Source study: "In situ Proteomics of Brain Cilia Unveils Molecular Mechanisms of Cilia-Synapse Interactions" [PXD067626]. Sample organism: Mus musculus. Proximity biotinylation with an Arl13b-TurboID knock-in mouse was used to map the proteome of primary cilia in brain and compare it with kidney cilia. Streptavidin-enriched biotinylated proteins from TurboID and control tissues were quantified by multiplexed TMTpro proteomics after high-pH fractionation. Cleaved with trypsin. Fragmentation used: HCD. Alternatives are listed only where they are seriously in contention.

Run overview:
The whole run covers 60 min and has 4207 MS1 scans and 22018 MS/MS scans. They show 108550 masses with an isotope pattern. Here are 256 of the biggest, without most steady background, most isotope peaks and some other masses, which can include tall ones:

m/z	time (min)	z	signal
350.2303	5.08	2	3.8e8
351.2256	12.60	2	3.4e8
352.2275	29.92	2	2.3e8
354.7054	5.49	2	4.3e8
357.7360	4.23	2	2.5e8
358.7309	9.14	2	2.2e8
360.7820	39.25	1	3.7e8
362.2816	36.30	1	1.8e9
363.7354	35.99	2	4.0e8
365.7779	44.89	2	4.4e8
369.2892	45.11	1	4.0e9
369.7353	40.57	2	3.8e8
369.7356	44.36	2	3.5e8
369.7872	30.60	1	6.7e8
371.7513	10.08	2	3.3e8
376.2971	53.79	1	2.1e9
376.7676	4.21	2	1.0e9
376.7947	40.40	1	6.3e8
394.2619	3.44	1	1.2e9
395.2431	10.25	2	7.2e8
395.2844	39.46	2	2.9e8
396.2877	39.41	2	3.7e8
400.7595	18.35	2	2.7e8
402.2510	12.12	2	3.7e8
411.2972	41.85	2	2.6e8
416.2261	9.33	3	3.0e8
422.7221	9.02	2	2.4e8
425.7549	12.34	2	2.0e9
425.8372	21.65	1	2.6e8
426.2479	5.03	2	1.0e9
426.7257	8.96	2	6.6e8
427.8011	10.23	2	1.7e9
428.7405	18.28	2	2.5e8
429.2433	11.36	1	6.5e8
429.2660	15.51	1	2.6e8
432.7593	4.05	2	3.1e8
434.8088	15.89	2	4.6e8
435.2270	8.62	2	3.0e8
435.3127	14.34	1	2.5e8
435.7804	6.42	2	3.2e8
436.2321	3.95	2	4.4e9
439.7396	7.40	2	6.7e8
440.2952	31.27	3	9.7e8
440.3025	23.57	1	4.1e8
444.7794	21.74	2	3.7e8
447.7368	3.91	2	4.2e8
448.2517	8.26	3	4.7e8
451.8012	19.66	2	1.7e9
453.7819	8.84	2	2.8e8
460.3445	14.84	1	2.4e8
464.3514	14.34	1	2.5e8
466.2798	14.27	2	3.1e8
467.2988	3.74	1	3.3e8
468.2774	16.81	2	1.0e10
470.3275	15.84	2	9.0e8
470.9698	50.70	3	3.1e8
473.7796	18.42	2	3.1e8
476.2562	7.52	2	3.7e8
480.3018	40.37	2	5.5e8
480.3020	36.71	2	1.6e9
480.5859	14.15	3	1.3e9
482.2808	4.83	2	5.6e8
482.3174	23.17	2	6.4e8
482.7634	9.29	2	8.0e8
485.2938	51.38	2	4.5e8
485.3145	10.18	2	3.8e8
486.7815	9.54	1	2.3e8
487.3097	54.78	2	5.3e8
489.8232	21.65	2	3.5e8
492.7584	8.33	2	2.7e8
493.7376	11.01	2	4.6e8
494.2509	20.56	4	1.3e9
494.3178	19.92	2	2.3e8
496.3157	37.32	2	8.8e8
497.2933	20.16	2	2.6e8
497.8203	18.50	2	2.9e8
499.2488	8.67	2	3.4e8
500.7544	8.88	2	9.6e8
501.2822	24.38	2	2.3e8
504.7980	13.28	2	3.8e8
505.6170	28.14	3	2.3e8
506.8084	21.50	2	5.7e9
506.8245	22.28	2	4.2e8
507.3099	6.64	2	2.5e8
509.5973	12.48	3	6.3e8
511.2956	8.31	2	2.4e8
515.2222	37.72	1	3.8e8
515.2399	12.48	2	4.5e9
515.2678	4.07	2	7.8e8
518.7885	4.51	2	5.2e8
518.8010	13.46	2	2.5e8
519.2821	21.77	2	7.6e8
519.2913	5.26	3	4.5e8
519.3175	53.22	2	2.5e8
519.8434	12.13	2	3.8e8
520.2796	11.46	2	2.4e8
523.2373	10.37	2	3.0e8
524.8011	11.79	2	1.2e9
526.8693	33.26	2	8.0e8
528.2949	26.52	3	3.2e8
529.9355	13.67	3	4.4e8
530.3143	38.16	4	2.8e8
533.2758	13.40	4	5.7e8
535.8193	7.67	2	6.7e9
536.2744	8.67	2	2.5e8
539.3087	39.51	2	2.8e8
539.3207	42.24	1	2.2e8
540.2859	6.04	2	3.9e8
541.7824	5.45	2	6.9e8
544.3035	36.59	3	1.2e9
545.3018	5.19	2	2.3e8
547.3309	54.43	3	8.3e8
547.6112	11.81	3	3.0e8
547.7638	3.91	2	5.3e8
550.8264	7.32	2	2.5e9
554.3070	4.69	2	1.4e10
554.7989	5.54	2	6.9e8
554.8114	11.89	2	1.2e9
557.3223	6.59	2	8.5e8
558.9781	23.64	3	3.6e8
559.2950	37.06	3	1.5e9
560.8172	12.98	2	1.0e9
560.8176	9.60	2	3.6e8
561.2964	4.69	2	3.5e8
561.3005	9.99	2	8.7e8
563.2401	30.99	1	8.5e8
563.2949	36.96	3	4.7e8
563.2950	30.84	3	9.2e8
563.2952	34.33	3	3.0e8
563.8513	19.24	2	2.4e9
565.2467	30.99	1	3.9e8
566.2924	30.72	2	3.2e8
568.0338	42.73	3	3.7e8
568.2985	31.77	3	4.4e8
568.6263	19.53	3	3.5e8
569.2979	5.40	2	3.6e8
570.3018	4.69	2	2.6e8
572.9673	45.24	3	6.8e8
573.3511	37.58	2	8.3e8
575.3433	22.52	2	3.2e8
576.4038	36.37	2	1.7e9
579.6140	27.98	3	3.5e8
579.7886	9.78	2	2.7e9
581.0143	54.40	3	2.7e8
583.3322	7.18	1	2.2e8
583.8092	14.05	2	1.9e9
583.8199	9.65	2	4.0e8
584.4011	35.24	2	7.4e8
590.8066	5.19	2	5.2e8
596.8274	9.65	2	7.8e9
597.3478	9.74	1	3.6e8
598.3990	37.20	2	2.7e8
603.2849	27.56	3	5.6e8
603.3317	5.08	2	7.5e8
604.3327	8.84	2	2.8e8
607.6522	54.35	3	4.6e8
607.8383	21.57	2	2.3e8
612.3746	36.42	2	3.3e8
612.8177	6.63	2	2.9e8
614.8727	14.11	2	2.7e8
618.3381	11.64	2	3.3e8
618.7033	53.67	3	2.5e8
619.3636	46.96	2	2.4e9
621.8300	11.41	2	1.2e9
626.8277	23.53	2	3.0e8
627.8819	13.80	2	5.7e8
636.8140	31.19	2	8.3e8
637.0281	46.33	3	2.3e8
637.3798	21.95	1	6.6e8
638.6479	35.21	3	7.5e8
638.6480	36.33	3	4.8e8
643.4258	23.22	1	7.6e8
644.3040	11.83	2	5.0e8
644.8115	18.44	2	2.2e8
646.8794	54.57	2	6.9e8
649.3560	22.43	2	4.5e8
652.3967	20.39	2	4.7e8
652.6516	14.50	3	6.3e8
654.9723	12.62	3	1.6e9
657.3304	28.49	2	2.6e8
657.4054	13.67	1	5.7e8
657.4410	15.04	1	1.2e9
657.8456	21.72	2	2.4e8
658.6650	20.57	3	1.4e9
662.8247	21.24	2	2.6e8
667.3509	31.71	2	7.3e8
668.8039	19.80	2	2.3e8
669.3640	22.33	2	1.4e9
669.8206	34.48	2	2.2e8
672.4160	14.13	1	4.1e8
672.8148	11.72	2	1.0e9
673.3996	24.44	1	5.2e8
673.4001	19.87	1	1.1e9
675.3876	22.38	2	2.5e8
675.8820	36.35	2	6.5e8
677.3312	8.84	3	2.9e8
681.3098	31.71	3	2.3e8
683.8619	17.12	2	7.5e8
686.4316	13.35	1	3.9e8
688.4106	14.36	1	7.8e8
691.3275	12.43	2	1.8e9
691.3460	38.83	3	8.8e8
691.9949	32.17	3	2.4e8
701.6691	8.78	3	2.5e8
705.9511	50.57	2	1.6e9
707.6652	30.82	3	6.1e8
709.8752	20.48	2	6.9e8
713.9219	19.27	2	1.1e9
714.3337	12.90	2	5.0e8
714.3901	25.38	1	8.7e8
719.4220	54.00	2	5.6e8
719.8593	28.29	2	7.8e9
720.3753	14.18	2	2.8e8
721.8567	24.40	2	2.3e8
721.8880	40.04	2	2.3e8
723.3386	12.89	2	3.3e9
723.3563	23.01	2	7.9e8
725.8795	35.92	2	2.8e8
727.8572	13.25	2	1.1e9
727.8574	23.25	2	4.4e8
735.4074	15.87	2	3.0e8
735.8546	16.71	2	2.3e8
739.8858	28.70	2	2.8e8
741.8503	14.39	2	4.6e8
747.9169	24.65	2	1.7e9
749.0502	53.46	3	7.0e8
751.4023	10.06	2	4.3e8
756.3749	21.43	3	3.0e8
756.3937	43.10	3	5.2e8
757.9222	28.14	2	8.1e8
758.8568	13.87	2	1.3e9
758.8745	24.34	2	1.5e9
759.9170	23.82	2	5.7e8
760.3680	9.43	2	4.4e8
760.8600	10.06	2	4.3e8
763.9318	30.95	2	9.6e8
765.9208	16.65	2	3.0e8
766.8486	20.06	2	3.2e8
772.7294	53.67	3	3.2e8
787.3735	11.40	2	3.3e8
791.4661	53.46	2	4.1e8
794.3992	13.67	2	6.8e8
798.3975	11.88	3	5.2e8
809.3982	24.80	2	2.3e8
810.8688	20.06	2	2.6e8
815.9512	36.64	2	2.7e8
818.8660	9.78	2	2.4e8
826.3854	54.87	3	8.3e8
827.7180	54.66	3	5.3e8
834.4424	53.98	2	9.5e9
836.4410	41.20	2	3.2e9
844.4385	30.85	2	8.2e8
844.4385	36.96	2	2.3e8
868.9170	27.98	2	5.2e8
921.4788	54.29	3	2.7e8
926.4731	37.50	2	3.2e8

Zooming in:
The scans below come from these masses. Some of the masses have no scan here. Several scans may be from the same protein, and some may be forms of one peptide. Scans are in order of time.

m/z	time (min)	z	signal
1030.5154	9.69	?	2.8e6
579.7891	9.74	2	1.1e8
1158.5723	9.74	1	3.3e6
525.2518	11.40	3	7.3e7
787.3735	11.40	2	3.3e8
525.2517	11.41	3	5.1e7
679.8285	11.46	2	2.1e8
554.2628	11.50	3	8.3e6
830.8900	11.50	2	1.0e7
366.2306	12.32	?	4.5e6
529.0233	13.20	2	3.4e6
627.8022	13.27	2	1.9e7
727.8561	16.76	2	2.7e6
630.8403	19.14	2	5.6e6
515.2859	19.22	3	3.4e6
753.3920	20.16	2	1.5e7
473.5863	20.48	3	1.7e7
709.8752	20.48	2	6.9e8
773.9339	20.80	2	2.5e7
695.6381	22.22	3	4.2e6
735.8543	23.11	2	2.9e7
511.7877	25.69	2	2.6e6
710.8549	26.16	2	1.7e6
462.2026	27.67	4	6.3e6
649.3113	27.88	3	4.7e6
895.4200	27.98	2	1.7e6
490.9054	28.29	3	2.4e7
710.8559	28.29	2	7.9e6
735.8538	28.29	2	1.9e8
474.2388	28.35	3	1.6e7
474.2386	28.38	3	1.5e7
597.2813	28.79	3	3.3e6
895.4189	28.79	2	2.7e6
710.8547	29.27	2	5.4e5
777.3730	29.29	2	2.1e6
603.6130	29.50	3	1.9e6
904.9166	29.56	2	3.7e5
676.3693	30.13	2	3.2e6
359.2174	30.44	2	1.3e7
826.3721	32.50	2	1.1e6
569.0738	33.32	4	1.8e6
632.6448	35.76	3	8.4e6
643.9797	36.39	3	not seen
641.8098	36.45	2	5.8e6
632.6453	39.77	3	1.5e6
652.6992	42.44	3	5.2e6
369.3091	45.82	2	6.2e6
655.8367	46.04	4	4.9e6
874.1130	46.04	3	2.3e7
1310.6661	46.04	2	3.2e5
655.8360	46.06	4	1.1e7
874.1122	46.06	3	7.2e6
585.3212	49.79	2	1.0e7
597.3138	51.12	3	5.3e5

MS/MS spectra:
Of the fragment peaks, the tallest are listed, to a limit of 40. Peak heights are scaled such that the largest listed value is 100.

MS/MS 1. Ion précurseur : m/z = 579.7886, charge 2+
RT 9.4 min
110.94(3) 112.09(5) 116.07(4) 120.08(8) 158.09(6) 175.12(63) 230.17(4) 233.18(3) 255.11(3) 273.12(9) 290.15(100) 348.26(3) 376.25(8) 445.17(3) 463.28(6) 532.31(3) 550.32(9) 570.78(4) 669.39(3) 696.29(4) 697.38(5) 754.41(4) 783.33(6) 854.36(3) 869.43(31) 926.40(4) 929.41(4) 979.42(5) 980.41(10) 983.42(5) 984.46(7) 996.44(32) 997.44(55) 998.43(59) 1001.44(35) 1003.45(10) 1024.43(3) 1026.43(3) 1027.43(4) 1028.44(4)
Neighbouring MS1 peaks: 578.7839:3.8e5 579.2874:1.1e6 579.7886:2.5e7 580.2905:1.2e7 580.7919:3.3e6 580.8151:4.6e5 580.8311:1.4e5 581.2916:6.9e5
Proposed sequence: (+304.21)-ASSFGDDR
How sure: 0.99
Ions assigned:
290.15  y2
175.12  y1
869.43  b6
273.12  y2-NH3
550.32  b3
120.08  imm F
376.25  b1
984.46  b7
463.28  b2
783.33  y7
158.09  y1-NH3
112.09  imm R-NH3
697.38  b4
754.41  b5
570.78  precursor-H2O++
696.29  y6
669.39  a4
445.17  y4-NH3
348.26  a1
532.31  b3-H2O

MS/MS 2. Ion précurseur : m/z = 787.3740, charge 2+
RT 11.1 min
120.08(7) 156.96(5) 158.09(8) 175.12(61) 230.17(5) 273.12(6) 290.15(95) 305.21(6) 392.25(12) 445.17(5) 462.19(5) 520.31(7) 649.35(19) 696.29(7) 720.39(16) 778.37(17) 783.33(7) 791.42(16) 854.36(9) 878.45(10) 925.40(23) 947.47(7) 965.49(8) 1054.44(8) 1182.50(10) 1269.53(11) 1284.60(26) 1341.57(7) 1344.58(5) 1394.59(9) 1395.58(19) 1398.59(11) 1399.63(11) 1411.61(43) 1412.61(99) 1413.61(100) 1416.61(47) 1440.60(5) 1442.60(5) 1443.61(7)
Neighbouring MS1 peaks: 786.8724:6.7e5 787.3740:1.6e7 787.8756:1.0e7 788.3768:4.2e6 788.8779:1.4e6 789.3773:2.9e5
Relative to scan 1, the neutral mass is about 415.17 Da heavier. The peaks in common include scan 1's y1, y2, y6 and y7. Shifted by that mass: scan 1's b1 to 791.42 (b5 here), b2 to 878.45 (b6 here), b3 to 965.49 (b7 here), b6 to 1284.60 (b10 here), b7 to 1399.63 (b11 here).
Proposed sequence: (+304.21)-SQEAASSFGDDR
How sure: 0.99
Ions assigned:
290.15  y2
175.12  y1
1284.60  b10
925.40  y9
649.35  b3
778.37  precursor-H2O++
720.39  b4
791.42  b5
392.25  b1
1399.63  b11
878.45  b6
1182.50  y11
854.36  y8
158.09  y1-NH3
1054.44  y10
965.49  b7
783.33  y7
520.31  b2
696.29  y6
947.47  b7-H2O
120.08  imm F
273.12  y2-NH3
305.21  intact tag
462.19  y4
445.17  y4-NH3

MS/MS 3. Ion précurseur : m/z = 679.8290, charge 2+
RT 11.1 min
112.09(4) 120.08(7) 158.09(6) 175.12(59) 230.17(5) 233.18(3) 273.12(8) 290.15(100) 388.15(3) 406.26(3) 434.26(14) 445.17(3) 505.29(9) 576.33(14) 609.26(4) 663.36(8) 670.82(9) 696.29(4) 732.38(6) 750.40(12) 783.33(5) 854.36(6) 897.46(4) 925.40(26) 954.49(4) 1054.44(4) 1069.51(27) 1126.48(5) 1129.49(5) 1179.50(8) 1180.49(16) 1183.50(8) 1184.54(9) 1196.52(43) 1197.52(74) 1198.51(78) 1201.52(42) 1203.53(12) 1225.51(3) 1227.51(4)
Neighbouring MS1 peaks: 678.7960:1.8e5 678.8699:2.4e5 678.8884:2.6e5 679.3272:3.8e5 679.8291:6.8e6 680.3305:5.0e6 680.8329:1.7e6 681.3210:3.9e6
Relative to scan 1, the neutral mass is about 200.08 Da heavier. The peaks in common include that scan's y1, y2, y6 and y7. Shifted by that mass: scan 1's b1 to 576.33 (b3 here), b2 to 663.36 (b4 here), b3 to 750.40 (b5 here), b4 to 897.46 (b6 here), b5 to 954.49 (b7 here).
Proposed sequence: (+304.21)-EAASSFGDDR
How sure: 0.99
Ions assigned:
290.15  y2
175.12  y1
1069.51  b8
925.40  y9
434.26  b1
576.33  b3
750.40  b5
1184.54  b9
505.29  b2
670.82  precursor-H2O++
663.36  b4
273.12  y2-NH3
120.08  imm F
732.38  b5-H2O
854.36  y8
158.09  y1-NH3
783.33  y7
112.09  imm R-NH3
897.46  b6
609.26  y5
954.49  b7
696.29  y6
388.15  y3-NH3
406.26  a1
445.17  y4-NH3

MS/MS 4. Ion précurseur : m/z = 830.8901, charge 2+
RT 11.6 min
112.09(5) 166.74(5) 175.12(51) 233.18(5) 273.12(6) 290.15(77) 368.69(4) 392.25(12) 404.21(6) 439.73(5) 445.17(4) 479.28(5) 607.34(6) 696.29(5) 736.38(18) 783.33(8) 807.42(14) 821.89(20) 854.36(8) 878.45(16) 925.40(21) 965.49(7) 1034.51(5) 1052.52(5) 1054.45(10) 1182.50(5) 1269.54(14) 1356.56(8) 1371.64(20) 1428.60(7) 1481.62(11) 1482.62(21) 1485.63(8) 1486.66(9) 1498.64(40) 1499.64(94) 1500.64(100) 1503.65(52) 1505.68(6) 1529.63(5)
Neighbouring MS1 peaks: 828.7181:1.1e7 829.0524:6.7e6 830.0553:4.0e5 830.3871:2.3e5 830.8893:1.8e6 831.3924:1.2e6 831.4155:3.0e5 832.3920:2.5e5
Relative to scan 2, this peptide measures about 87.03 Da heavier. The peaks in common include scan 2's y1, y2, y6, y7, y8, y9, y10 and y11. Shifted by that mass: scan 2's b2 to 607.34 (b3 here), b3 to 736.38 (b4 here), b4 to 807.42 (b5 here), b5 to 878.45 (b6 here), b6 to 965.49 (b7 here).
Proposed sequence: (+304.21)-SSQEAASSFGDDR
How sure: 0.99
Ions assigned:
290.15  y2
175.12  y1
925.40  y9
1371.64  b11
821.89  precursor-H2O++
736.38  b4
878.45  b6
807.42  b5
1269.54  y12
392.25  b1
1054.45  y10
1486.66  b12
783.33  y7
854.36  y8
965.49  b7
607.34  b3
273.12  y2-NH3
1182.50  y11
1052.52  b8
696.29  y6
479.28  b2
1034.51  b8-H2O
112.09  imm R-NH3
445.17  y4-NH3

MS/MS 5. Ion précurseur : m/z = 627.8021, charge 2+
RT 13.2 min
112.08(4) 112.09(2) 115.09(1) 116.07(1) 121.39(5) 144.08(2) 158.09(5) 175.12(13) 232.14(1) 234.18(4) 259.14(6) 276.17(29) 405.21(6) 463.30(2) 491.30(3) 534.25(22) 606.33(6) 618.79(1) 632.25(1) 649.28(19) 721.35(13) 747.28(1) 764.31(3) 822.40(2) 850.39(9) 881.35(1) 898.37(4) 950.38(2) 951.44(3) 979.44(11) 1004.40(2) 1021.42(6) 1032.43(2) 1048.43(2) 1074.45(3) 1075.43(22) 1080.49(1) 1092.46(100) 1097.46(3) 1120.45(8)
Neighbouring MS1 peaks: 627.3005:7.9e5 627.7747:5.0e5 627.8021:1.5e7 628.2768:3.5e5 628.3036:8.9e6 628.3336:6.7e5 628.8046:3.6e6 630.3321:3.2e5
Proposed sequence: (+304.21)-WDDEETR
How sure: 0.99
Ions assigned:
276.17  y2
534.25  y4
649.28  y5
175.12  y1
721.35  b3
979.44  b5
850.39  b4
606.33  b2
405.21  y3
259.14  y2-NH3
158.09  y1-NH3
764.31  y6
951.44  a5
491.30  b1
112.09  imm R-NH3
822.40  a4
463.30  a1
618.79  precursor-H2O++
1080.49  b6
747.28  y6-NH3
632.25  y5-NH3

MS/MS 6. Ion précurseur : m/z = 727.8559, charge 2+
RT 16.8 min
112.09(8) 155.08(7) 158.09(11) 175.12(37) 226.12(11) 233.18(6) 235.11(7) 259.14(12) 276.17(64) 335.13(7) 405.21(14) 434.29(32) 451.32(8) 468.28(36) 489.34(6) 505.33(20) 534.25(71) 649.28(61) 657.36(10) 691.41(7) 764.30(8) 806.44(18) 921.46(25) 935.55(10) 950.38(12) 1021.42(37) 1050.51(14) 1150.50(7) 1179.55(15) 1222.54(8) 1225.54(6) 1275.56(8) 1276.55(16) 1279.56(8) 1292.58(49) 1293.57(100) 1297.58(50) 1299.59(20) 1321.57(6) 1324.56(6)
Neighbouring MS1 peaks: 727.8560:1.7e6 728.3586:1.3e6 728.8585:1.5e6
Proposed sequence: no peptide assigned

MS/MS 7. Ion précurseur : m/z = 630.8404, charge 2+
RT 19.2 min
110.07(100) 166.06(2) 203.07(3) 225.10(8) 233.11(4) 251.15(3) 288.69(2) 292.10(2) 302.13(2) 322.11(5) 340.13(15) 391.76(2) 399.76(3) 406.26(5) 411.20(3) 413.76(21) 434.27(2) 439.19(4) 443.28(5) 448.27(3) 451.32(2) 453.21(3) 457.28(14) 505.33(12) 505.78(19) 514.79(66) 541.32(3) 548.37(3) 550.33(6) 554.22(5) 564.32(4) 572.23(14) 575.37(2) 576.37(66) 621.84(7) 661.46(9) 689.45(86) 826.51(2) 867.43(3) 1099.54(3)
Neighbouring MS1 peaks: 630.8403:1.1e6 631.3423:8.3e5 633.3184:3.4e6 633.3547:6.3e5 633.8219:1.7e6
Proposed sequence: (+304.21)-TVAIHSDVD
How sure: 0.99
Ions assigned:
110.07  imm H
689.45  b4
514.79  b7++
576.37  b3
413.76  b5++
505.78  b7-H2O++
340.13  int. HSD
572.23  y5
457.28  b6++
505.33  b2
661.46  a4
225.10  int. HS
621.84  precursor-H2O++
406.26  b1
554.22  y5-H2O
322.11  int. HSD-H2O
233.11  y2
564.32  b8++
439.19  int. HSDV
548.37  a3
453.21  int. IHSD
251.15  int. IH
448.27  b6-H2O++
203.07  int. SD
302.13  int. SDV
826.51  b5

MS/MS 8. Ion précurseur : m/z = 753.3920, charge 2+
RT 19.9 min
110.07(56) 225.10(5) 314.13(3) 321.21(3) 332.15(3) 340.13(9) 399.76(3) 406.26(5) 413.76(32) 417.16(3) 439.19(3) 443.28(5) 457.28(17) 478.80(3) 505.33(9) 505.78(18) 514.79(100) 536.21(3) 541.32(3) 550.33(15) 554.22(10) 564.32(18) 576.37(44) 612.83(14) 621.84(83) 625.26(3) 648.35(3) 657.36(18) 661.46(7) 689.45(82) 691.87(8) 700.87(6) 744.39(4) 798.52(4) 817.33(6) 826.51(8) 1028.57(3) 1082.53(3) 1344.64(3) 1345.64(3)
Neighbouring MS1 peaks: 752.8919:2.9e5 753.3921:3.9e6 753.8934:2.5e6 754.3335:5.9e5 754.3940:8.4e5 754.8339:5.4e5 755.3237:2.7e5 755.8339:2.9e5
Against scan 7, the neutral mass is about 245.10 Da heavier. The peaks in common include that scan's b1, b2, b3, b4, b5, b6++, b7++ and b8++. Moved by the same mass: that scan's y5 to 817.33 (y8 here).
Proposed sequence: (+304.21)-TVAIHSDVDASS
How sure: 0.99
Ions assigned:
514.79  b7++
621.84  b9++
689.45  b4
110.07  imm H
576.37  b3
657.36  b10++
564.32  b8++
505.78  b7-H2O++
457.28  b6++
612.83  b9-H2O++
505.33  b2
340.13  int. HSD
691.87  b11-H2O++
826.51  b5
661.46  a4
817.33  y8
700.87  b11++
406.26  b1
225.10  int. HS
744.39  precursor-H2O++
798.52  a5
417.16  int. SDVD
648.35  b10-H2O++
1028.57  b7
439.19  int. HSDV

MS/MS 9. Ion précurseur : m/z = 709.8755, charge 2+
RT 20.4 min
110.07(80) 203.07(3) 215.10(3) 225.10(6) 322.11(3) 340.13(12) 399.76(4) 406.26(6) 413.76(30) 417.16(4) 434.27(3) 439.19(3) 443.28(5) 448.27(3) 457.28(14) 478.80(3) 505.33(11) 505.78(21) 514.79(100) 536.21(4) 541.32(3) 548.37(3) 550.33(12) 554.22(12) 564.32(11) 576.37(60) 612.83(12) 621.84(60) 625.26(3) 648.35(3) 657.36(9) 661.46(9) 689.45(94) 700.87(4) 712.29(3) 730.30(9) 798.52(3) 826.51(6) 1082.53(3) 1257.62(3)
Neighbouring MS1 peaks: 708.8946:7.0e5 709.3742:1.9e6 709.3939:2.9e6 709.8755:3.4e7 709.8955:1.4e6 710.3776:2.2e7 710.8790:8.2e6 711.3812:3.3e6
Relative to scan 8, the neutral mass is about 87.03 Da lighter. The peaks in common include that scan's b3, b4, b5, b6++, b7++, b8++, b9++ and b10++. Shifted by that mass: that scan's y8 to 730.30 (y7 here).
Proposed sequence: (+304.21)-TVAIHSDVDAS
How sure: 0.99
Ions assigned:
514.79  b7++
689.45  b4
110.07  imm H
576.37  b3
621.84  b9++
413.76  b5++
505.78  b7-H2O++
457.28  b6++
612.83  b9-H2O++
340.13  int. HSD
564.32  b8++
505.33  b2
730.30  y7
657.36  b10++
661.46  a4
225.10  int. HS
826.51  b5
406.26  b1
700.87  precursor-H2O++
417.16  int. SDVD
322.11  int. HSD-H2O
439.19  int. HSDV
798.52  a5
712.29  y7-H2O
448.27  b6-H2O++
203.07  int. SD
548.37  a3
215.10  int. DV
648.35  b10-H2O++

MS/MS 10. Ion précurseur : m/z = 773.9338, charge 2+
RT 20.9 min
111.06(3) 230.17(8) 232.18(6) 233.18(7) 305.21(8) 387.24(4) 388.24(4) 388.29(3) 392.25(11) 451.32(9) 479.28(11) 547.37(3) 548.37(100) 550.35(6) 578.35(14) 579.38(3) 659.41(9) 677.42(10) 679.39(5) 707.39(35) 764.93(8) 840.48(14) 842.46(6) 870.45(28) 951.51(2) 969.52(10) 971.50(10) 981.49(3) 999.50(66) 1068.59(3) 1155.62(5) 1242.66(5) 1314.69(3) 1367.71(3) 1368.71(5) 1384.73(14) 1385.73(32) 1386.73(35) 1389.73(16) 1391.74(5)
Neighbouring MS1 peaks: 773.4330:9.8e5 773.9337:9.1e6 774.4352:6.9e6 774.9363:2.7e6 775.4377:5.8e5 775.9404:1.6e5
Proposed sequence: (+304.21)-SSVEYEPK(+304.21)
How sure: 0.99
Ions assigned:
548.37  y2
999.50  b6
707.39  b4
870.45  b5
840.48  y4
578.35  b3
479.28  b2
392.25  b1
677.42  y3
971.50  a6
969.52  y5
451.32  y1
659.41  y3-H2O
305.21  intact tag
764.93  precursor-H2O++
550.35  a3
842.46  a5
1155.62  y7
679.39  a4
1068.59  y6
981.49  b6-H2O
951.51  y5-H2O

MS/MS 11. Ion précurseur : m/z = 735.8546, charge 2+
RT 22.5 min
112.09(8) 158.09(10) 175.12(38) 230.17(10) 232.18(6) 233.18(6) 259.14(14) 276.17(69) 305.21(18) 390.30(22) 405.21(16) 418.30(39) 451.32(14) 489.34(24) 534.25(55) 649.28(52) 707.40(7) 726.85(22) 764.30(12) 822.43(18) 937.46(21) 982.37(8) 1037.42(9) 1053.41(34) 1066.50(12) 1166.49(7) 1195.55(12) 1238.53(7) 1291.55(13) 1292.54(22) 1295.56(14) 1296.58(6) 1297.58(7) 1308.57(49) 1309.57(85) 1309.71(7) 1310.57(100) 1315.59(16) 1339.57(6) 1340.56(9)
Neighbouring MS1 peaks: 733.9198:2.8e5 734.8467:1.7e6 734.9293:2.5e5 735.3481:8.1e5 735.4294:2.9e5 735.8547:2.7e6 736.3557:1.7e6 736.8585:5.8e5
Relative to scan 5, the neutral mass is about 216.11 Da heavier. The peaks in common include that scan's y1, y2, y3, y4, y5 and y6. Shifted by that mass: scan 5's b1 to 707.40 (b3 here), b2 to 822.43 (b4 here), b3 to 937.46 (b5 here), b4 to 1066.50 (b6 here), b5 to 1195.55 (b7 here).
Proposed sequence: (+304.21)-IAW(+31.99)DDEETR
How sure: 0.90
Ions assigned:
276.17  y2
534.25  y4
649.28  y5
418.30  b1
175.12  y1
1053.41  y8
489.34  b2
390.30  a1
726.85  precursor-H2O++
937.46  b5
305.21  intact tag
822.43  b4
405.21  y3
259.14  y2-NH3
764.30  y6
1195.55  b7
1066.50  b6
158.09  y1-NH3
112.09  imm R-NH3
982.37  y7
707.40  b3
1297.58  b8 13C
1296.58  b8

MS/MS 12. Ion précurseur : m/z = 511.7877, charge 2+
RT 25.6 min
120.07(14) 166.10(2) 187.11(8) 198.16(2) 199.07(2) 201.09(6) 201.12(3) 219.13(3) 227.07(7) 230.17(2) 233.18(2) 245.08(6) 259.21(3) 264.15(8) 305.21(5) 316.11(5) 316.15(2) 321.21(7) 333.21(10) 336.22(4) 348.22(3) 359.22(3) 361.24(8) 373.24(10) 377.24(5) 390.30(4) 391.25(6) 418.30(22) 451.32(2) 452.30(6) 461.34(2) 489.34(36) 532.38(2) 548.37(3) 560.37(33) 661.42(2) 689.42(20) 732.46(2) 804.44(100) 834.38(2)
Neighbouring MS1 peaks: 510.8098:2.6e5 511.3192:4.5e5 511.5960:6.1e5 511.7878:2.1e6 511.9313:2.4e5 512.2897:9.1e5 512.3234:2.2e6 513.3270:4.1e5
Proposed sequence: (+304.21)-LAAEDVT
How sure: 0.99
Ions assigned:
804.44  b5
489.34  b2
560.37  b3
418.30  b1
689.42  b4
120.07  y1
227.07  int. ED-H2O
245.08  int. ED
201.09  int. AE
316.11  int. AED
305.21  intact tag
390.30  a1
219.13  y2
201.12  y2-H2O
316.15  y3-H2O
661.42  a4
461.34  a2
532.38  a3

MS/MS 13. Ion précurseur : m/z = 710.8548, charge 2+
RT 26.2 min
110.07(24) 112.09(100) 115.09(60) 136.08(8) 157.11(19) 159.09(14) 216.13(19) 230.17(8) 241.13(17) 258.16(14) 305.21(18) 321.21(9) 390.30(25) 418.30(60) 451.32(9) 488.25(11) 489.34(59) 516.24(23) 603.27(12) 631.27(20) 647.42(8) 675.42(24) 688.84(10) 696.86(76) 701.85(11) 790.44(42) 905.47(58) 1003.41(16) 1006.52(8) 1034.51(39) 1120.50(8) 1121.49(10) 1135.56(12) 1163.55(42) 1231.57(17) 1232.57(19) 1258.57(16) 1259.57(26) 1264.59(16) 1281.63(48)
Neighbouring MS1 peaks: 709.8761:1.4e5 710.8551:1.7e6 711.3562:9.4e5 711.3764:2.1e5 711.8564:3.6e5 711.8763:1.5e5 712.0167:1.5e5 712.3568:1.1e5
Proposed sequence: not identified

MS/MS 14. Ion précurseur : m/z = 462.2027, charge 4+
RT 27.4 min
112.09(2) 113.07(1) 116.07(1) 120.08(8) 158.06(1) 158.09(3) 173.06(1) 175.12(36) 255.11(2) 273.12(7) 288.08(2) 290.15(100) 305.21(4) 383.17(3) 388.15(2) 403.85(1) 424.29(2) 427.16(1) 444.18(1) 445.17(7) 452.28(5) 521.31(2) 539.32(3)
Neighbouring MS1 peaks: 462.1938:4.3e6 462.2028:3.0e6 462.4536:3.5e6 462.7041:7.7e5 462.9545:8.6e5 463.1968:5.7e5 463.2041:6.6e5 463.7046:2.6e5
Proposed sequence: (+304.21)-FSSQEAASSFGDDR, carrying a calcium ion in place of two protons (+37.947 Da) at an undetermined site
How sure: 0.40
Ions assigned:
290.15  y2
175.12  y1
120.08  imm F
445.17  y4-NH3
273.12  y2-NH3
452.28  b1
305.21  intact tag
383.17  y7-H2O++
158.09  y1-NH3
539.32  b2
521.31  b2-H2O
388.15  y3-NH3
112.09  imm R-NH3
424.29  a1
288.08  int. GDD
444.18  y4-H2O
173.06  int. GD

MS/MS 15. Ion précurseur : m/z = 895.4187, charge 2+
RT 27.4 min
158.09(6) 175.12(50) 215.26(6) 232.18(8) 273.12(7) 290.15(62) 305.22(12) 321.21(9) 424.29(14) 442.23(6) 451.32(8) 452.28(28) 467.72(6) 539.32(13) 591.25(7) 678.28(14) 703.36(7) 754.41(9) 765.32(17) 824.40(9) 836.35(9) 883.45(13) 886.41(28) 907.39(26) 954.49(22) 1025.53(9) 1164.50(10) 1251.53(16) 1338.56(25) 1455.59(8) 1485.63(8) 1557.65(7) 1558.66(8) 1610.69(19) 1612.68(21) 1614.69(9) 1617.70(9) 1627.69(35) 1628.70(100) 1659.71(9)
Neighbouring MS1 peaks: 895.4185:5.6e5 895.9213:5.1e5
Compared with scan 2, the neutral mass is about 216.09 Da heavier. The peaks in common include scan 2's y1 and y2. Shifted by that mass: scan 2's y4 to 678.28 (y6 here).
Proposed sequence: (+304.21)-FSSQEAASSFGD(-18.01)DR
How sure: 0.80
Other contenders: (+304.21)-FSSQEAASS(-18.01)FGDDR (prob. 0.05)
Localization is not certain.
Ions assigned for the leading candidate:
290.15  y2
175.12  y1
452.28  b1
886.41  precursor-H2O++
907.39  y9
1338.56  y13
954.49  b6
765.32  y7
1251.53  y12
424.29  a1
678.28  y6
883.45  b5
539.32  b2
305.22  intact tag
1164.50  y11
754.41  b4
836.35  y8
1025.53  b7
273.12  y2-NH3
591.25  y5
158.09  y1-NH3

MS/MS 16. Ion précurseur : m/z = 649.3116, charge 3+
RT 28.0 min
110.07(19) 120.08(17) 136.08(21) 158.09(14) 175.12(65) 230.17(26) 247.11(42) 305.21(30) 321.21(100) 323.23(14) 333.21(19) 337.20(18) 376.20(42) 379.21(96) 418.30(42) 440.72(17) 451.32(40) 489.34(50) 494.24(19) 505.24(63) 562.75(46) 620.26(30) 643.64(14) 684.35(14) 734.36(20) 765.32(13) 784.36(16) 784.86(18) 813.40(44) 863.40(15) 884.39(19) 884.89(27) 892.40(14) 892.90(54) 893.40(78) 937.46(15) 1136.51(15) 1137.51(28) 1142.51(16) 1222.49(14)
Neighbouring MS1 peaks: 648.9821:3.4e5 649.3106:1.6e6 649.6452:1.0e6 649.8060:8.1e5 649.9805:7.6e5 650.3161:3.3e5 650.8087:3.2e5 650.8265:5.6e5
Compared with scan 11, the neutral mass is about 475.22 Da heavier. Shared peaks include scan 11's b1, b2, b5 and y1.
Proposed sequence: (+304.21)-IAW(+31.99)DDEETRDGFR
How sure: 0.90
Ions assigned:
379.21  y3
175.12  y1
505.24  y8++
489.34  b2
562.75  y9++
418.30  b1
376.20  y6++
305.21  intact tag
620.26  y10++
734.36  y6-NH3
494.24  y4
784.86  b10++ 13C
120.08  imm F
440.72  y7++
784.36  b10++
863.40  y7-NH3
937.46  b5
1222.49  y10-NH3
158.09  y1-NH3

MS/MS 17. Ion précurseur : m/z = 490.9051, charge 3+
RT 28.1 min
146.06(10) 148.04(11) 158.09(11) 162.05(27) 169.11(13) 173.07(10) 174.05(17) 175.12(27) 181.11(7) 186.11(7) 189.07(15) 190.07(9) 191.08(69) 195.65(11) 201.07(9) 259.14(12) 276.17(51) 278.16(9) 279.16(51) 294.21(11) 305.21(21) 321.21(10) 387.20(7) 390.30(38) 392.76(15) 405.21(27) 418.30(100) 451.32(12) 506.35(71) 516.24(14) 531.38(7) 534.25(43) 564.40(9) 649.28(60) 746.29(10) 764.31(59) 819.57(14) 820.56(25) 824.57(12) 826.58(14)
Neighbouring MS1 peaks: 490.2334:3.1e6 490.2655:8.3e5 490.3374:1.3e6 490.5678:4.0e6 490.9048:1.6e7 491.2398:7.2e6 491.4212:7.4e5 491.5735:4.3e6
Same neutral mass as scan 11, in a different charge state, but 6 min later. The peaks in common include that scan's b1, y1, y2, y3, y4, y5 and y6.
Proposed sequence: (+304.21)-IAW(+31.99)DDEETR
How sure: 0.90
Ions assigned:
418.30  b1
649.28  y5
764.31  y6
276.17  y2
534.25  y4
390.30  a1
405.21  y3
175.12  y1
305.21  intact tag
516.24  y4-H2O
259.14  y2-NH3
158.09  y1-NH3
746.29  y6-H2O
387.20  y3-H2O

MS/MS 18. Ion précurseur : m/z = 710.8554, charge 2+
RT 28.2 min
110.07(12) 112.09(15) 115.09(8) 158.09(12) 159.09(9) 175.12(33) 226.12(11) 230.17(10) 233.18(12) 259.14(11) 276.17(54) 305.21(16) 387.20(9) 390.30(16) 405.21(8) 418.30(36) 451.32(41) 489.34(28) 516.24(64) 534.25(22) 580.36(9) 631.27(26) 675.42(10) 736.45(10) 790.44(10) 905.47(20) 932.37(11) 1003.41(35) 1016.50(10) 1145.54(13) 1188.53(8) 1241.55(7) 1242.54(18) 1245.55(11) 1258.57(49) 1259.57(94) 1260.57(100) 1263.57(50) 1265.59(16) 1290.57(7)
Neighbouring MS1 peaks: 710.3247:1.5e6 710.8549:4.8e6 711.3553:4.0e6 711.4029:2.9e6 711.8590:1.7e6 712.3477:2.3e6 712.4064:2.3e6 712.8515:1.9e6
Compared with scan 17, this peptide measures about 50.00 Da lighter. Shared peaks include that scan's b1, y1, y2 and y3.
Proposed sequence: (+304.21)-IAWDDE(-18.01)ETR
How sure: 0.85
Ions assigned:
516.24  y4
276.17  y2
418.30  b1
1003.41  y8
175.12  y1
489.34  b2
631.27  y5
905.47  b5
390.30  a1
305.21  intact tag
112.09  imm R-NH3
1145.54  b7
158.09  y1-NH3
259.14  y2-NH3
932.37  y7
1016.50  b6
790.44  b4
675.42  b3
387.20  y3-H2O
159.09  imm W
405.21  y3

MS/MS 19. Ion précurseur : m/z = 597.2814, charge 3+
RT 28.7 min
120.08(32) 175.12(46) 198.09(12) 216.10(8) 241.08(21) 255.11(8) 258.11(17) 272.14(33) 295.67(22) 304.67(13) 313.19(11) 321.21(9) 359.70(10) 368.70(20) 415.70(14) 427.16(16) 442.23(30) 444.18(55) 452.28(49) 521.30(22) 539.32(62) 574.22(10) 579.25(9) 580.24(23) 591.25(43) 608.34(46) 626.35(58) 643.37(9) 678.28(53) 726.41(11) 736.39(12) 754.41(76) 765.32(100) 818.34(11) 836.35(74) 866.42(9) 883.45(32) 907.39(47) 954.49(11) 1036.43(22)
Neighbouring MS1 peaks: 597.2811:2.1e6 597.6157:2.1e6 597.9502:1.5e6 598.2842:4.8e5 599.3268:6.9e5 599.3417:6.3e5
Proposed sequence: (+304.21)-FSSQEAASSFGDD(-18.01)R
How sure: 0.90
Ions assigned:
765.32  y7
754.41  b4
836.35  y8
539.32  b2
626.35  b3
444.18  y4
678.28  y6
452.28  b1
907.39  y9
608.34  b3-H2O
175.12  y1
591.25  y5
272.14  y2
120.08  imm F
883.45  b5
1036.43  y10
521.30  b2-H2O
258.11  int. QE
427.16  y4-NH3
736.39  b4-H2O
198.09  int. SQ-H2O
818.34  y8-H2O
726.41  a4
954.49  b6
574.22  y5-NH3
866.42  b5-NH3
216.10  int. SQ
255.11  y2-NH3

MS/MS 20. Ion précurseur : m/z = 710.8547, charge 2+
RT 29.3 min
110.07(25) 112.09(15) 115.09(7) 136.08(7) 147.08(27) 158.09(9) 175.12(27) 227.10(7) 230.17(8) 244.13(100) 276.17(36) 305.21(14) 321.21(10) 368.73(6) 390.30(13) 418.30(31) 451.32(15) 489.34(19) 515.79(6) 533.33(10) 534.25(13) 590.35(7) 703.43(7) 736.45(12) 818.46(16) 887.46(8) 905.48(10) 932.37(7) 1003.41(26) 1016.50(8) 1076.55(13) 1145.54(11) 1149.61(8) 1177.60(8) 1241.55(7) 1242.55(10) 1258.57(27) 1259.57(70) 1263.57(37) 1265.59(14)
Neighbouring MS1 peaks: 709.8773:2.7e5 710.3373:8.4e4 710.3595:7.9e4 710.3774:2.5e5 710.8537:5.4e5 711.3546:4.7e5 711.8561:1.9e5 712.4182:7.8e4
Proposed sequence: (+304.21)-IAWDD(-18.01)EETR
How sure: 0.45
Other contenders: (+304.21)-IAWD(-18.01)DEETR (prob. 0.45)
Localization is not certain.
Ions assigned for the leading candidate:
276.17  y2
418.30  b1
175.12  y1
1003.41  y8
489.34  b2
112.09  imm R-NH3
305.21  intact tag
534.25  y4
390.30  a1
1145.54  b7
158.09  y1-NH3
1016.50  b6
887.46  b5
932.37  y7

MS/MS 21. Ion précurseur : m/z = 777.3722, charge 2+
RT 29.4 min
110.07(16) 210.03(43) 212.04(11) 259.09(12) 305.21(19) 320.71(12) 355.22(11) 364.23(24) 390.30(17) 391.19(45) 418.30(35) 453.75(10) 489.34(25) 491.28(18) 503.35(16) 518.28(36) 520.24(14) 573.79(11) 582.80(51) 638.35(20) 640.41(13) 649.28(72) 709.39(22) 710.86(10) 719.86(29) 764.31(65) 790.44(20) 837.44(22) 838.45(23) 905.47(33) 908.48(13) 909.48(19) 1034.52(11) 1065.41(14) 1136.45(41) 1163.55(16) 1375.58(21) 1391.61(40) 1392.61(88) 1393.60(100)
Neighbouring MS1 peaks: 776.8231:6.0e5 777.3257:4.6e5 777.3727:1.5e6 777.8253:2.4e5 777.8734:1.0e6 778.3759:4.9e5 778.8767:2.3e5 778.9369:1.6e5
Against scan 11, this peptide measures about 83.04 Da heavier. Shared peaks include that scan's b1 and b2. Shifted by that mass: that scan's b3 to 790.44 (b4 here), b4 to 905.47 (b5 here), y7 to 1065.41 (y8 here), y8 to 1136.45 (y9 here).
Proposed sequence: (+304.21)-IAWDDEETRD
How sure: 0.99
Ions assigned:
649.28  y5
764.31  y6
391.19  y3
1136.45  y9
418.30  b1
905.47  b5
489.34  b2
790.44  b4
305.21  intact tag
390.30  a1
1163.55  b7
1065.41  y8
520.24  y4
1034.52  b6
710.86  b9++

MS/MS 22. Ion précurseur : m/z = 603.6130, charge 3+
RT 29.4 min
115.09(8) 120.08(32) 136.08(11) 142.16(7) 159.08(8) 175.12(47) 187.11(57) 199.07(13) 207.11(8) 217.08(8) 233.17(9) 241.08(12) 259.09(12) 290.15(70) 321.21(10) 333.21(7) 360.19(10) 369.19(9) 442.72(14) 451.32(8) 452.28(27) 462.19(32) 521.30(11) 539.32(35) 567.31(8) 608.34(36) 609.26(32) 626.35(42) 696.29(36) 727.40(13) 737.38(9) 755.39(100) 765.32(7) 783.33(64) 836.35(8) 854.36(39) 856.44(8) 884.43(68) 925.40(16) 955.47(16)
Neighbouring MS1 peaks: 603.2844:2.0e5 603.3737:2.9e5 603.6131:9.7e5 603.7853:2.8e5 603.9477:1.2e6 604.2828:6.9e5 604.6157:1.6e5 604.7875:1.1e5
Relative to scan 19, the neutral mass is about 18.99 Da heavier. Shared peaks include that scan's b1, b2, b3 and y1.
Proposed sequence: (+304.21)-FSSQ(+0.98)EAASSFGDDR
How sure: 0.99
Ions assigned:
755.39  b4
290.15  y2
884.43  b5
783.33  y7
175.12  y1
626.35  b3
854.36  y8
608.34  b3-H2O
696.29  y6
539.32  b2
462.19  y4
609.26  y5
120.08  imm F
452.28  b1
925.40  y9
955.47  b6
727.40  a4
199.07  int. SQ(+0.98)-H2O
259.09  int. Q(+0.98)E
241.08  int. Q(+0.98)E-H2O
521.30  b2-H2O
737.38  b4-H2O
159.08  int. AS
217.08  int. SQ(+0.98)
836.35  y8-H2O
856.44  a5
765.32  y7-H2O

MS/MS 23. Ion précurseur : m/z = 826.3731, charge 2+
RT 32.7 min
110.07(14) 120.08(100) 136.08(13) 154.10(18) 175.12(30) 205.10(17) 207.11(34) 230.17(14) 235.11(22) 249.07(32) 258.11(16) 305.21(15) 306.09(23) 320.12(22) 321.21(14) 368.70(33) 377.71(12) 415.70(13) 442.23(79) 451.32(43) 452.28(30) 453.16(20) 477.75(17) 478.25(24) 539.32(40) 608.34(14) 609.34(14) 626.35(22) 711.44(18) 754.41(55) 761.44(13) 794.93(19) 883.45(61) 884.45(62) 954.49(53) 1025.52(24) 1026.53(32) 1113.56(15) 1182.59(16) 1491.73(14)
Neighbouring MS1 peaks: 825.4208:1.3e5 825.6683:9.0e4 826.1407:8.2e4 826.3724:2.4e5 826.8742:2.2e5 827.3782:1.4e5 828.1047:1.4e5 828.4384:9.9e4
Compared with scan 19, this peptide measures about 138.09 Da lighter. The peaks in common include that scan's b1, b2, b3, b4, b5 and b6. Shifted by that mass: scan 19's y4 to 306.09 (y3 here), y5 to 453.16 (y4 here).
Proposed sequence: (+304.21)-FSSQEAASSFGDD
How sure: 0.99
Ions assigned:
120.08  imm F
884.45  b5 13C
883.45  b5
754.41  b4
954.49  b6
539.32  b2
207.11  int. SF-CO
249.07  y2
452.28  b1
1025.52  b7
306.09  y3
235.11  int. SF
320.12  int. FGD
626.35  b3
453.16  y4
205.10  int. FG
258.11  int. QE
305.21  intact tag
608.34  b3-H2O

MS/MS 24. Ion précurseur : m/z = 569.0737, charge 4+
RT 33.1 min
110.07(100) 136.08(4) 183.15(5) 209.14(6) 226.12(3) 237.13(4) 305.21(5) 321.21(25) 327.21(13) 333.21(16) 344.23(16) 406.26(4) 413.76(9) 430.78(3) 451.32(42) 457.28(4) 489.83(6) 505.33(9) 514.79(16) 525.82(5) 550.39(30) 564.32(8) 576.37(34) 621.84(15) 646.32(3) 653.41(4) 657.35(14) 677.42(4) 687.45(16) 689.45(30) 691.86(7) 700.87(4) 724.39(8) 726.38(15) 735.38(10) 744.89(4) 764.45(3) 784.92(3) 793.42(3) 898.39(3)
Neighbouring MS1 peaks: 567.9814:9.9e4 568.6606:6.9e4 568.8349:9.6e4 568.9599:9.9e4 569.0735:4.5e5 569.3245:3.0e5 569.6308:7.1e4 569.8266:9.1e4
Compared with scan 8, the neutral mass is about 767.50 Da heavier. Shared peaks include scan 8's b3, b4, b6++, b7++, b8++, b9++, b10++ and b11++.
Proposed sequence: (+304.21)-TVAIHSDVDASSVHVK(+304.21)
How sure: 0.99
Ions assigned:
110.07  imm H
451.32  y1
576.37  b3
550.39  y2
689.45  b4
344.23  y3++
687.45  y3
514.79  b7++
621.84  b9++
657.35  b10++
735.38  b12-H2O++
505.33  b2
413.76  b5++
724.39  y11++
564.32  b8++
691.86  b11-H2O++
209.14  int. VH-CO
305.21  intact tag
237.13  int. VH
457.28  b6++
700.87  b11++
406.26  b1
784.92  b13-H2O++

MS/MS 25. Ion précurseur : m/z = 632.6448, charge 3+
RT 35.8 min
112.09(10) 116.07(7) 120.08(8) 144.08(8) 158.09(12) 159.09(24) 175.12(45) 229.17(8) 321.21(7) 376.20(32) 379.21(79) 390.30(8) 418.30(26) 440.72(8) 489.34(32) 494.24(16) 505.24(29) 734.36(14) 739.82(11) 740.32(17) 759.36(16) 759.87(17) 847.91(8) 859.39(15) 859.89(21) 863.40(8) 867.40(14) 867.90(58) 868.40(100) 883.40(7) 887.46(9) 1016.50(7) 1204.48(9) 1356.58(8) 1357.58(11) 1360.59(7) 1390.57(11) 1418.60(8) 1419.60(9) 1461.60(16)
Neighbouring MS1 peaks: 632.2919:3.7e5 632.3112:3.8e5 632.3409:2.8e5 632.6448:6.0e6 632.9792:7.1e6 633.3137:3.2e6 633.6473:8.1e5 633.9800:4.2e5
Proposed sequence: (+304.21)-IAWDD(-18.01)EETRDGFR
How sure: 0.45
Other contenders: (+304.21)-IAWD(-18.01)DEETRDGFR (prob. 0.45)
Localization is not certain.
Ions assigned for the leading candidate:
379.21  y3
175.12  y1
376.20  y6++
489.34  b2
505.24  y8++
418.30  b1
159.09  imm W
740.32  y12++ 13C
759.87  b10++ 13C
1461.60  y12-NH3
759.36  b10++
494.24  y4
734.36  y6-NH3
158.09  y1-NH3
739.82  y12++
1390.57  y11-NH3
112.09  imm R-NH3
887.46  b5
1204.48  y10-NH3
440.72  y7++
120.08  imm F
863.40  y7-NH3
390.30  a1
1016.50  b6

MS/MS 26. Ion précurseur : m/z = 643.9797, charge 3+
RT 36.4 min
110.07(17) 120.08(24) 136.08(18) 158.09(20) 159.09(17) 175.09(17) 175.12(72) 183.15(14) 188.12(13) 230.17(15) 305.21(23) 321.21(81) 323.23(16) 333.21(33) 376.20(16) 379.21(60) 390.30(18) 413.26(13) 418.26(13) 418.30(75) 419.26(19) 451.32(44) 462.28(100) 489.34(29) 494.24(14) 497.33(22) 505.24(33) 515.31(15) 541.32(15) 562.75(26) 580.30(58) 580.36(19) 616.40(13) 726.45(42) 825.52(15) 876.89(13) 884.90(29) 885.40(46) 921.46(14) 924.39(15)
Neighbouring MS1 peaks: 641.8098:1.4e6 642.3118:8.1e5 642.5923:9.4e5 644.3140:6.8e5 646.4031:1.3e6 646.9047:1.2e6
Relative to scan 16, this peptide measures about 16.00 Da lighter. Shared peaks include scan 16's b1, b2, y1, y3, y4, y6++, y8++ and y9++. Shifted by that mass: that scan's b5 to 921.46.
Proposed sequence: (+304.21)-IAW(+15.99)DDEETRDGFR
How sure: 0.75
Ions assigned:
418.30  b1
175.12  y1
379.21  y3
505.24  y8++
489.34  b2
562.75  y9++
120.08  imm F
305.21  intact tag
158.09  y1-NH3
390.30  a1
159.09  imm W
376.20  y6++
494.24  y4
921.46  b5

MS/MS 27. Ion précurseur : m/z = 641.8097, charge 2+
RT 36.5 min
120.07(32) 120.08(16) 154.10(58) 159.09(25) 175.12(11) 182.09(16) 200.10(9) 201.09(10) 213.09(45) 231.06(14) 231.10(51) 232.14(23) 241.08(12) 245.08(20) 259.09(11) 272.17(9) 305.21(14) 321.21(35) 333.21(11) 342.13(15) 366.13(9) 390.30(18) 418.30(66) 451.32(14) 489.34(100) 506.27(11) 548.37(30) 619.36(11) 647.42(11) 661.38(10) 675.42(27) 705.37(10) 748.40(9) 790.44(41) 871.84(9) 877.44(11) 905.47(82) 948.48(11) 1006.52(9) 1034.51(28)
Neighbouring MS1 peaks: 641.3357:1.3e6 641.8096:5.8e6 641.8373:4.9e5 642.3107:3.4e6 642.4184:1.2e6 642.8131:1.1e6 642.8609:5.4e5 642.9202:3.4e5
Relative to scan 21, the neutral mass is about 271.12 Da lighter. Shared peaks include that scan's b1, b2, b4, b5 and b6. Moved by the same mass: scan 21's y3 to 120.07 (y1 here).
Proposed sequence: (+304.21)-IAWDDEET
How sure: 0.99
Ions assigned:
489.34  b2
905.47  b5
418.30  b1
231.10  y2-H2O
790.44  b4
120.07  y1
1034.51  b6
675.42  b3
159.09  imm W
245.08  int. DE
390.30  a1
305.21  intact tag
231.06  int. DD
241.08  int. EE-H2O
647.42  a3
259.09  int. EE
1006.52  a6

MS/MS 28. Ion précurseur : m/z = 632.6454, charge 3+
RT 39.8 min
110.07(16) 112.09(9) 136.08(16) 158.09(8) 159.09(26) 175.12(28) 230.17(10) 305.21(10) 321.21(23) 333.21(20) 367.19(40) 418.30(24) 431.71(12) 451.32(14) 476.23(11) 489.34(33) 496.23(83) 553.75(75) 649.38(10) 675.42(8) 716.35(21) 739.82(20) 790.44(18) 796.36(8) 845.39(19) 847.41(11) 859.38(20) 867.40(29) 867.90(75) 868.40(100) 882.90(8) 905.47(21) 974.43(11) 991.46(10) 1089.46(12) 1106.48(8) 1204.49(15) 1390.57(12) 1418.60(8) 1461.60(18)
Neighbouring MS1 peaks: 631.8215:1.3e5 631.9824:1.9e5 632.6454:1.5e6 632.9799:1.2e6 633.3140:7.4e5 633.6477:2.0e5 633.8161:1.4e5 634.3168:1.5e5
Against scan 18, this peptide measures about 475.22 Da heavier. The peaks in common include that scan's b1, b2, b3, b4, b5 and y1. Shifted by that mass: scan 18's y4 to 991.46 (y8 here), y5 to 1106.48 (y9 here).
Proposed sequence: (+304.21)-IAWDDEETRD(-18.01)GFR
How sure: 0.70
Other contenders: (+304.21)-IAWDDEET(-18.01)RDGFR (prob. 0.20)
Localization is not certain.
Ions assigned for the leading candidate:
496.23  y8++
553.75  y9++
367.19  y6++
489.34  b2
175.12  y1
159.09  imm W
418.30  b1
716.35  y6-NH3
905.47  b5
739.82  y12++
845.39  y7-NH3
790.44  b4
1461.60  y12-NH3
1204.49  y10-NH3
431.71  y7++
1089.46  y9-NH3
1390.57  y11-NH3
974.43  y8-NH3
476.23  y4
305.21  intact tag
991.46  y8
112.09  imm R-NH3
1106.48  y9
675.42  b3
158.09  y1-NH3

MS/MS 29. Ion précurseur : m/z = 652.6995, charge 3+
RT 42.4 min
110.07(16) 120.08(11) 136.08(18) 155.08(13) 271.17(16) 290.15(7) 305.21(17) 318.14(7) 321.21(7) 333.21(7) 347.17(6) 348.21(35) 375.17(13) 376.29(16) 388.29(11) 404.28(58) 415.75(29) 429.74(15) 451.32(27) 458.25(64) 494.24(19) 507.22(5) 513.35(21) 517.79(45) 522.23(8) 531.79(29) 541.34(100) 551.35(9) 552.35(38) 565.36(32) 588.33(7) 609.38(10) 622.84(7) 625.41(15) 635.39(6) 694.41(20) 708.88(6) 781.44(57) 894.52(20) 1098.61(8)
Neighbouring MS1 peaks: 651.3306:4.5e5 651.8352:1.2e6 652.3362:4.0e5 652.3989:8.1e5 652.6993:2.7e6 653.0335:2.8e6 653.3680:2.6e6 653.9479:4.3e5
Proposed sequence: (+304.21)-VHPGYGFLSENK(+304.21)
How sure: 0.99
Ions assigned:
541.34  b2
458.25  b6++
404.28  b1
781.44  y4
348.21  b4++
565.36  y2
531.79  b7++
451.32  y1
513.35  a2
694.41  y3
894.52  y5
136.08  imm Y
305.21  intact tag
271.17  b2++
376.29  a1
110.07  imm H
429.74  b5++
375.17  int. PGYG
155.08  int. PG
120.08  imm F
1098.61  y7
522.23  int. PGYGF
622.84  b9-H2O++
318.14  int. PGY
588.33  b8++

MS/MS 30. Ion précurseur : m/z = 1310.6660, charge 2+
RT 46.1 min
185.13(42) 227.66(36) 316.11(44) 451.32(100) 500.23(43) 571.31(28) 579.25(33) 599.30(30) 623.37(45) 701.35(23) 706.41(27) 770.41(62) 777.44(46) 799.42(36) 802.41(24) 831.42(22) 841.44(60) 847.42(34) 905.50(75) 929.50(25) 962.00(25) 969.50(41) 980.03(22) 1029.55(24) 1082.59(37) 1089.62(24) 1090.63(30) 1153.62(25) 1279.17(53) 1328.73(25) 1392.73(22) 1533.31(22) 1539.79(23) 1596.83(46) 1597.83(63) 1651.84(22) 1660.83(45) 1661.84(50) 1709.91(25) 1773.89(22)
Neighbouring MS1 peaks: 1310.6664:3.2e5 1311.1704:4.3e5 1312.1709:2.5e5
Proposed sequence: LAAEDVTFIGPDTHAIQAM(+15.99)GDK(+304.21)
How sure: 0.99
Ions assigned:
451.32  y1
905.50  y6-CH4SO
1597.83  y13-CH4SO 13C
770.41  y4
841.44  y5
1661.84  y13 13C
1596.83  y13-CH4SO
777.44  y5-CH4SO
623.37  y3
1660.83  y13
316.11  int. AED
500.23  b5
185.13  b2
969.50  y6
1082.59  y7
847.42  b8
1090.63  y8-CH4SO 13C
599.30  b6
571.31  a6
706.41  y4-CH4SO
1153.62  y8
1709.91  y14-CH4SO
802.41  y12++
1089.62  y8-CH4SO
1651.84  b16

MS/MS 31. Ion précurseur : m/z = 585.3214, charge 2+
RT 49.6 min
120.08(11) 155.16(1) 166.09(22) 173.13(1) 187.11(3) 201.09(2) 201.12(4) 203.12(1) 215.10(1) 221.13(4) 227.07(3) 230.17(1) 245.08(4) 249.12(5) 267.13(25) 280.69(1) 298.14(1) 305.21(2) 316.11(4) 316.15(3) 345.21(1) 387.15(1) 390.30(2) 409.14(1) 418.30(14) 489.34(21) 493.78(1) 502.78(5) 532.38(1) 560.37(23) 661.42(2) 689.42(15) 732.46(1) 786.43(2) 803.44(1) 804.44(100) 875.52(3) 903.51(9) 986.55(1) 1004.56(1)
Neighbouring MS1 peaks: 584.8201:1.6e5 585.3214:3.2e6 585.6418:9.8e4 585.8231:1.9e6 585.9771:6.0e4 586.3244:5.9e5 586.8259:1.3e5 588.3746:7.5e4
Against scan 12, the neutral mass is about 147.07 Da heavier. The peaks in common include that scan's b1, b2, b3, b4 and b5. Shifted by that mass: that scan's y1 to 267.13 (y2 here).
Proposed sequence: (+304.21)-LAAEDVTF
How sure: 0.99
Ions assigned:
804.44  b5
267.13  y2
560.37  b3
166.09  y1
489.34  b2
689.42  b4
418.30  b1
120.08  imm F
903.51  b6
249.12  y2-H2O
201.12  int. VT
245.08  int. ED
316.11  int. AED
227.07  int. ED-H2O
875.52  a6
187.11  int. DV-CO
316.15  int. DVT
201.09  int. AE
305.21  intact tag
661.42  a4
390.30  a1
786.43  b5-H2O
173.13  int. VT-CO
986.55  b7-H2O
387.15  int. AAED
532.38  a3
298.14  int. DVT-H2O
215.10  int. DV
1004.56  b7

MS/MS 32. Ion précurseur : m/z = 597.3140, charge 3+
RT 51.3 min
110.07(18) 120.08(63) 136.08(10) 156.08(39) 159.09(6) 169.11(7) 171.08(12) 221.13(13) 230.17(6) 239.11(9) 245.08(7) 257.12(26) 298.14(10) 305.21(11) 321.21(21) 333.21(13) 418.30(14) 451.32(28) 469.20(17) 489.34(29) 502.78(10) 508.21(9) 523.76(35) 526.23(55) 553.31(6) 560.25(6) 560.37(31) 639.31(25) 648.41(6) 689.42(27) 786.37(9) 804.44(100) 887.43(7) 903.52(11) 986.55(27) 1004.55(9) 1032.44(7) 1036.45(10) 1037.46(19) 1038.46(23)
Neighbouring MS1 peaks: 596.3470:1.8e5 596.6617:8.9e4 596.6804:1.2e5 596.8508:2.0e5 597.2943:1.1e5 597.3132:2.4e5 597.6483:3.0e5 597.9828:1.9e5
Relative to scan 31, this peptide measures about 620.29 Da heavier. Shared peaks include scan 31's b1, b2, b3, b4, b5, b6 and b7. Moved by the same mass: that scan's y1 to 786.37 (y7 here), y2 to 887.43 (y8 here).
Proposed sequence: (+304.21)-LAAEDVTFIGPDTH
How sure: 0.99
Ions assigned:
804.44  b5
120.08  imm F
526.23  y5
156.08  y1
560.37  b3
489.34  b2
689.42  b4
986.55  b7-H2O
257.12  y2
639.31  y6
110.07  imm H
469.20  y4
418.30  b1
903.52  b6
305.21  intact tag
508.21  y5-H2O
239.11  y2-H2O
1004.55  b7
786.37  y7
887.43  y8
245.08  int. ED

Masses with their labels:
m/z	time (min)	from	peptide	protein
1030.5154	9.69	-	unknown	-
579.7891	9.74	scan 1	(+304.21)-ASSFGDDR	Pcca
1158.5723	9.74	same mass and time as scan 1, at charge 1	(+304.21)-ASSFGDDR	Pcca
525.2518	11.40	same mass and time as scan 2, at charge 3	(+304.21)-SQEAASSFGDDR	Pcca
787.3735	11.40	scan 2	(+304.21)-SQEAASSFGDDR	Pcca
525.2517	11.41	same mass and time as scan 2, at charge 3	(+304.21)-SQEAASSFGDDR	Pcca
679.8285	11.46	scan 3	(+304.21)-EAASSFGDDR	Pcca
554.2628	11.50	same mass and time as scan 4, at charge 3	(+304.21)-SSQEAASSFGDDR	Pcca
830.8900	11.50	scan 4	(+304.21)-SSQEAASSFGDDR	Pcca
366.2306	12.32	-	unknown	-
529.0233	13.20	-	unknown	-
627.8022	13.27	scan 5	(+304.21)-WDDEETR	Pcca
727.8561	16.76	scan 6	unknown	-
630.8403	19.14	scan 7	(+304.21)-TVAIHSDVD	Pcca
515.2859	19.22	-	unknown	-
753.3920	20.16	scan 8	(+304.21)-TVAIHSDVDASS	Pcca
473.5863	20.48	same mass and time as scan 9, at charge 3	(+304.21)-TVAIHSDVDAS	Pcca
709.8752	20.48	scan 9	(+304.21)-TVAIHSDVDAS	Pcca
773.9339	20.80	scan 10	(+304.21)-SSVEYEPK(+304.21)	Pcca
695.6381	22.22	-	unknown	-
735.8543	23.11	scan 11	(+304.21)-IAW(+31.99)DDEETR	Pcca
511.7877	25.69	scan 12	(+304.21)-LAAEDVT	Pcca
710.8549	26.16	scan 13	unknown	-
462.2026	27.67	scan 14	(+304.21)-FSSQEAASSFGDDR + a calcium ion in place of two protons (+37.947 Da) (site open) (only a guess)	Pcca, if the peptide is right
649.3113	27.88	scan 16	(+304.21)-IAW(+31.99)DDEETRDGFR	Pcca
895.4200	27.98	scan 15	(+304.21)-FSSQEAASSFGD(-18.01)DR (site uncertain)	Pcca
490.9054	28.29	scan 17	(+304.21)-IAW(+31.99)DDEETR	Pcca
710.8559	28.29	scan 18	(+304.21)-IAWDDE(-18.01)ETR	Pcca
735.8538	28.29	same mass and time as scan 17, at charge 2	(+304.21)-IAW(+31.99)DDEETR	Pcca
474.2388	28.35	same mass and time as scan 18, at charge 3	(+304.21)-IAWDDE(-18.01)ETR	Pcca
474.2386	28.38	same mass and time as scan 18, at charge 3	(+304.21)-IAWDDE(-18.01)ETR	Pcca
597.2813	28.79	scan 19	(+304.21)-FSSQEAASSFGDD(-18.01)R	Pcca
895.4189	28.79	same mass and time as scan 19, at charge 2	(+304.21)-FSSQEAASSFGDD(-18.01)R	Pcca
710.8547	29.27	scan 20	(+304.21)-IAWDD(-18.01)EETR (site uncertain)	Pcca
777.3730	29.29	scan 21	(+304.21)-IAWDDEETRD	Pcca
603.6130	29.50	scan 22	(+304.21)-FSSQ(+0.98)EAASSFGDDR	Pcca
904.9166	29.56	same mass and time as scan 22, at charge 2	(+304.21)-FSSQ(+0.98)EAASSFGDDR	Pcca
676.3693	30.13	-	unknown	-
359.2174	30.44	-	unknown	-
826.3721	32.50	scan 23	(+304.21)-FSSQEAASSFGDD	Pcca
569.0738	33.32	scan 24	(+304.21)-TVAIHSDVDASSVHVK(+304.21)	Pcca
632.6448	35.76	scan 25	(+304.21)-IAWDD(-18.01)EETRDGFR (site uncertain)	Pcca
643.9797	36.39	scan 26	(+304.21)-IAW(+15.99)DDEETRDGFR (uncertain)	Pcca, if the peptide is right
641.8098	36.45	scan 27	(+304.21)-IAWDDEET	Pcca
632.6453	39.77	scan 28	(+304.21)-IAWDDEETRD(-18.01)GFR (site uncertain)	Pcca
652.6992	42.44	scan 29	(+304.21)-VHPGYGFLSENK(+304.21)	Pcca
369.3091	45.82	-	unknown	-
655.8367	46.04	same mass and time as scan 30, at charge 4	LAAEDVTFIGPDTHAIQAM(+15.99)GDK(+304.21)	Pcca
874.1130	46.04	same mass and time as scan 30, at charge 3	LAAEDVTFIGPDTHAIQAM(+15.99)GDK(+304.21)	Pcca
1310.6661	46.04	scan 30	LAAEDVTFIGPDTHAIQAM(+15.99)GDK(+304.21)	Pcca
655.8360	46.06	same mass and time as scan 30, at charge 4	LAAEDVTFIGPDTHAIQAM(+15.99)GDK(+304.21)	Pcca
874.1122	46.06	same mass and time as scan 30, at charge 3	LAAEDVTFIGPDTHAIQAM(+15.99)GDK(+304.21)	Pcca
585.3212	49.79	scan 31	(+304.21)-LAAEDVTF	Pcca
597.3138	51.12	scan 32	(+304.21)-LAAEDVTFIGPDTH	Pcca

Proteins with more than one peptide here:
- Scans 1, 2, 3, 4, 5, 7, 8, 9, 10, 11, 12, 15, 16, 17, 18, 19, 20, 21, 22, 23, 24, 25, 27, 28, 29, 30, 31 and 32: 21 peptides of Propionyl-CoA carboxylase alpha chain, mitochondrial (Pcca, Q91ZA3). These scans cover residues 48-55, 85-100, 135-146, 152-173 and 227-253 of its 724 residues. Scans 14 and 26 may belong here too.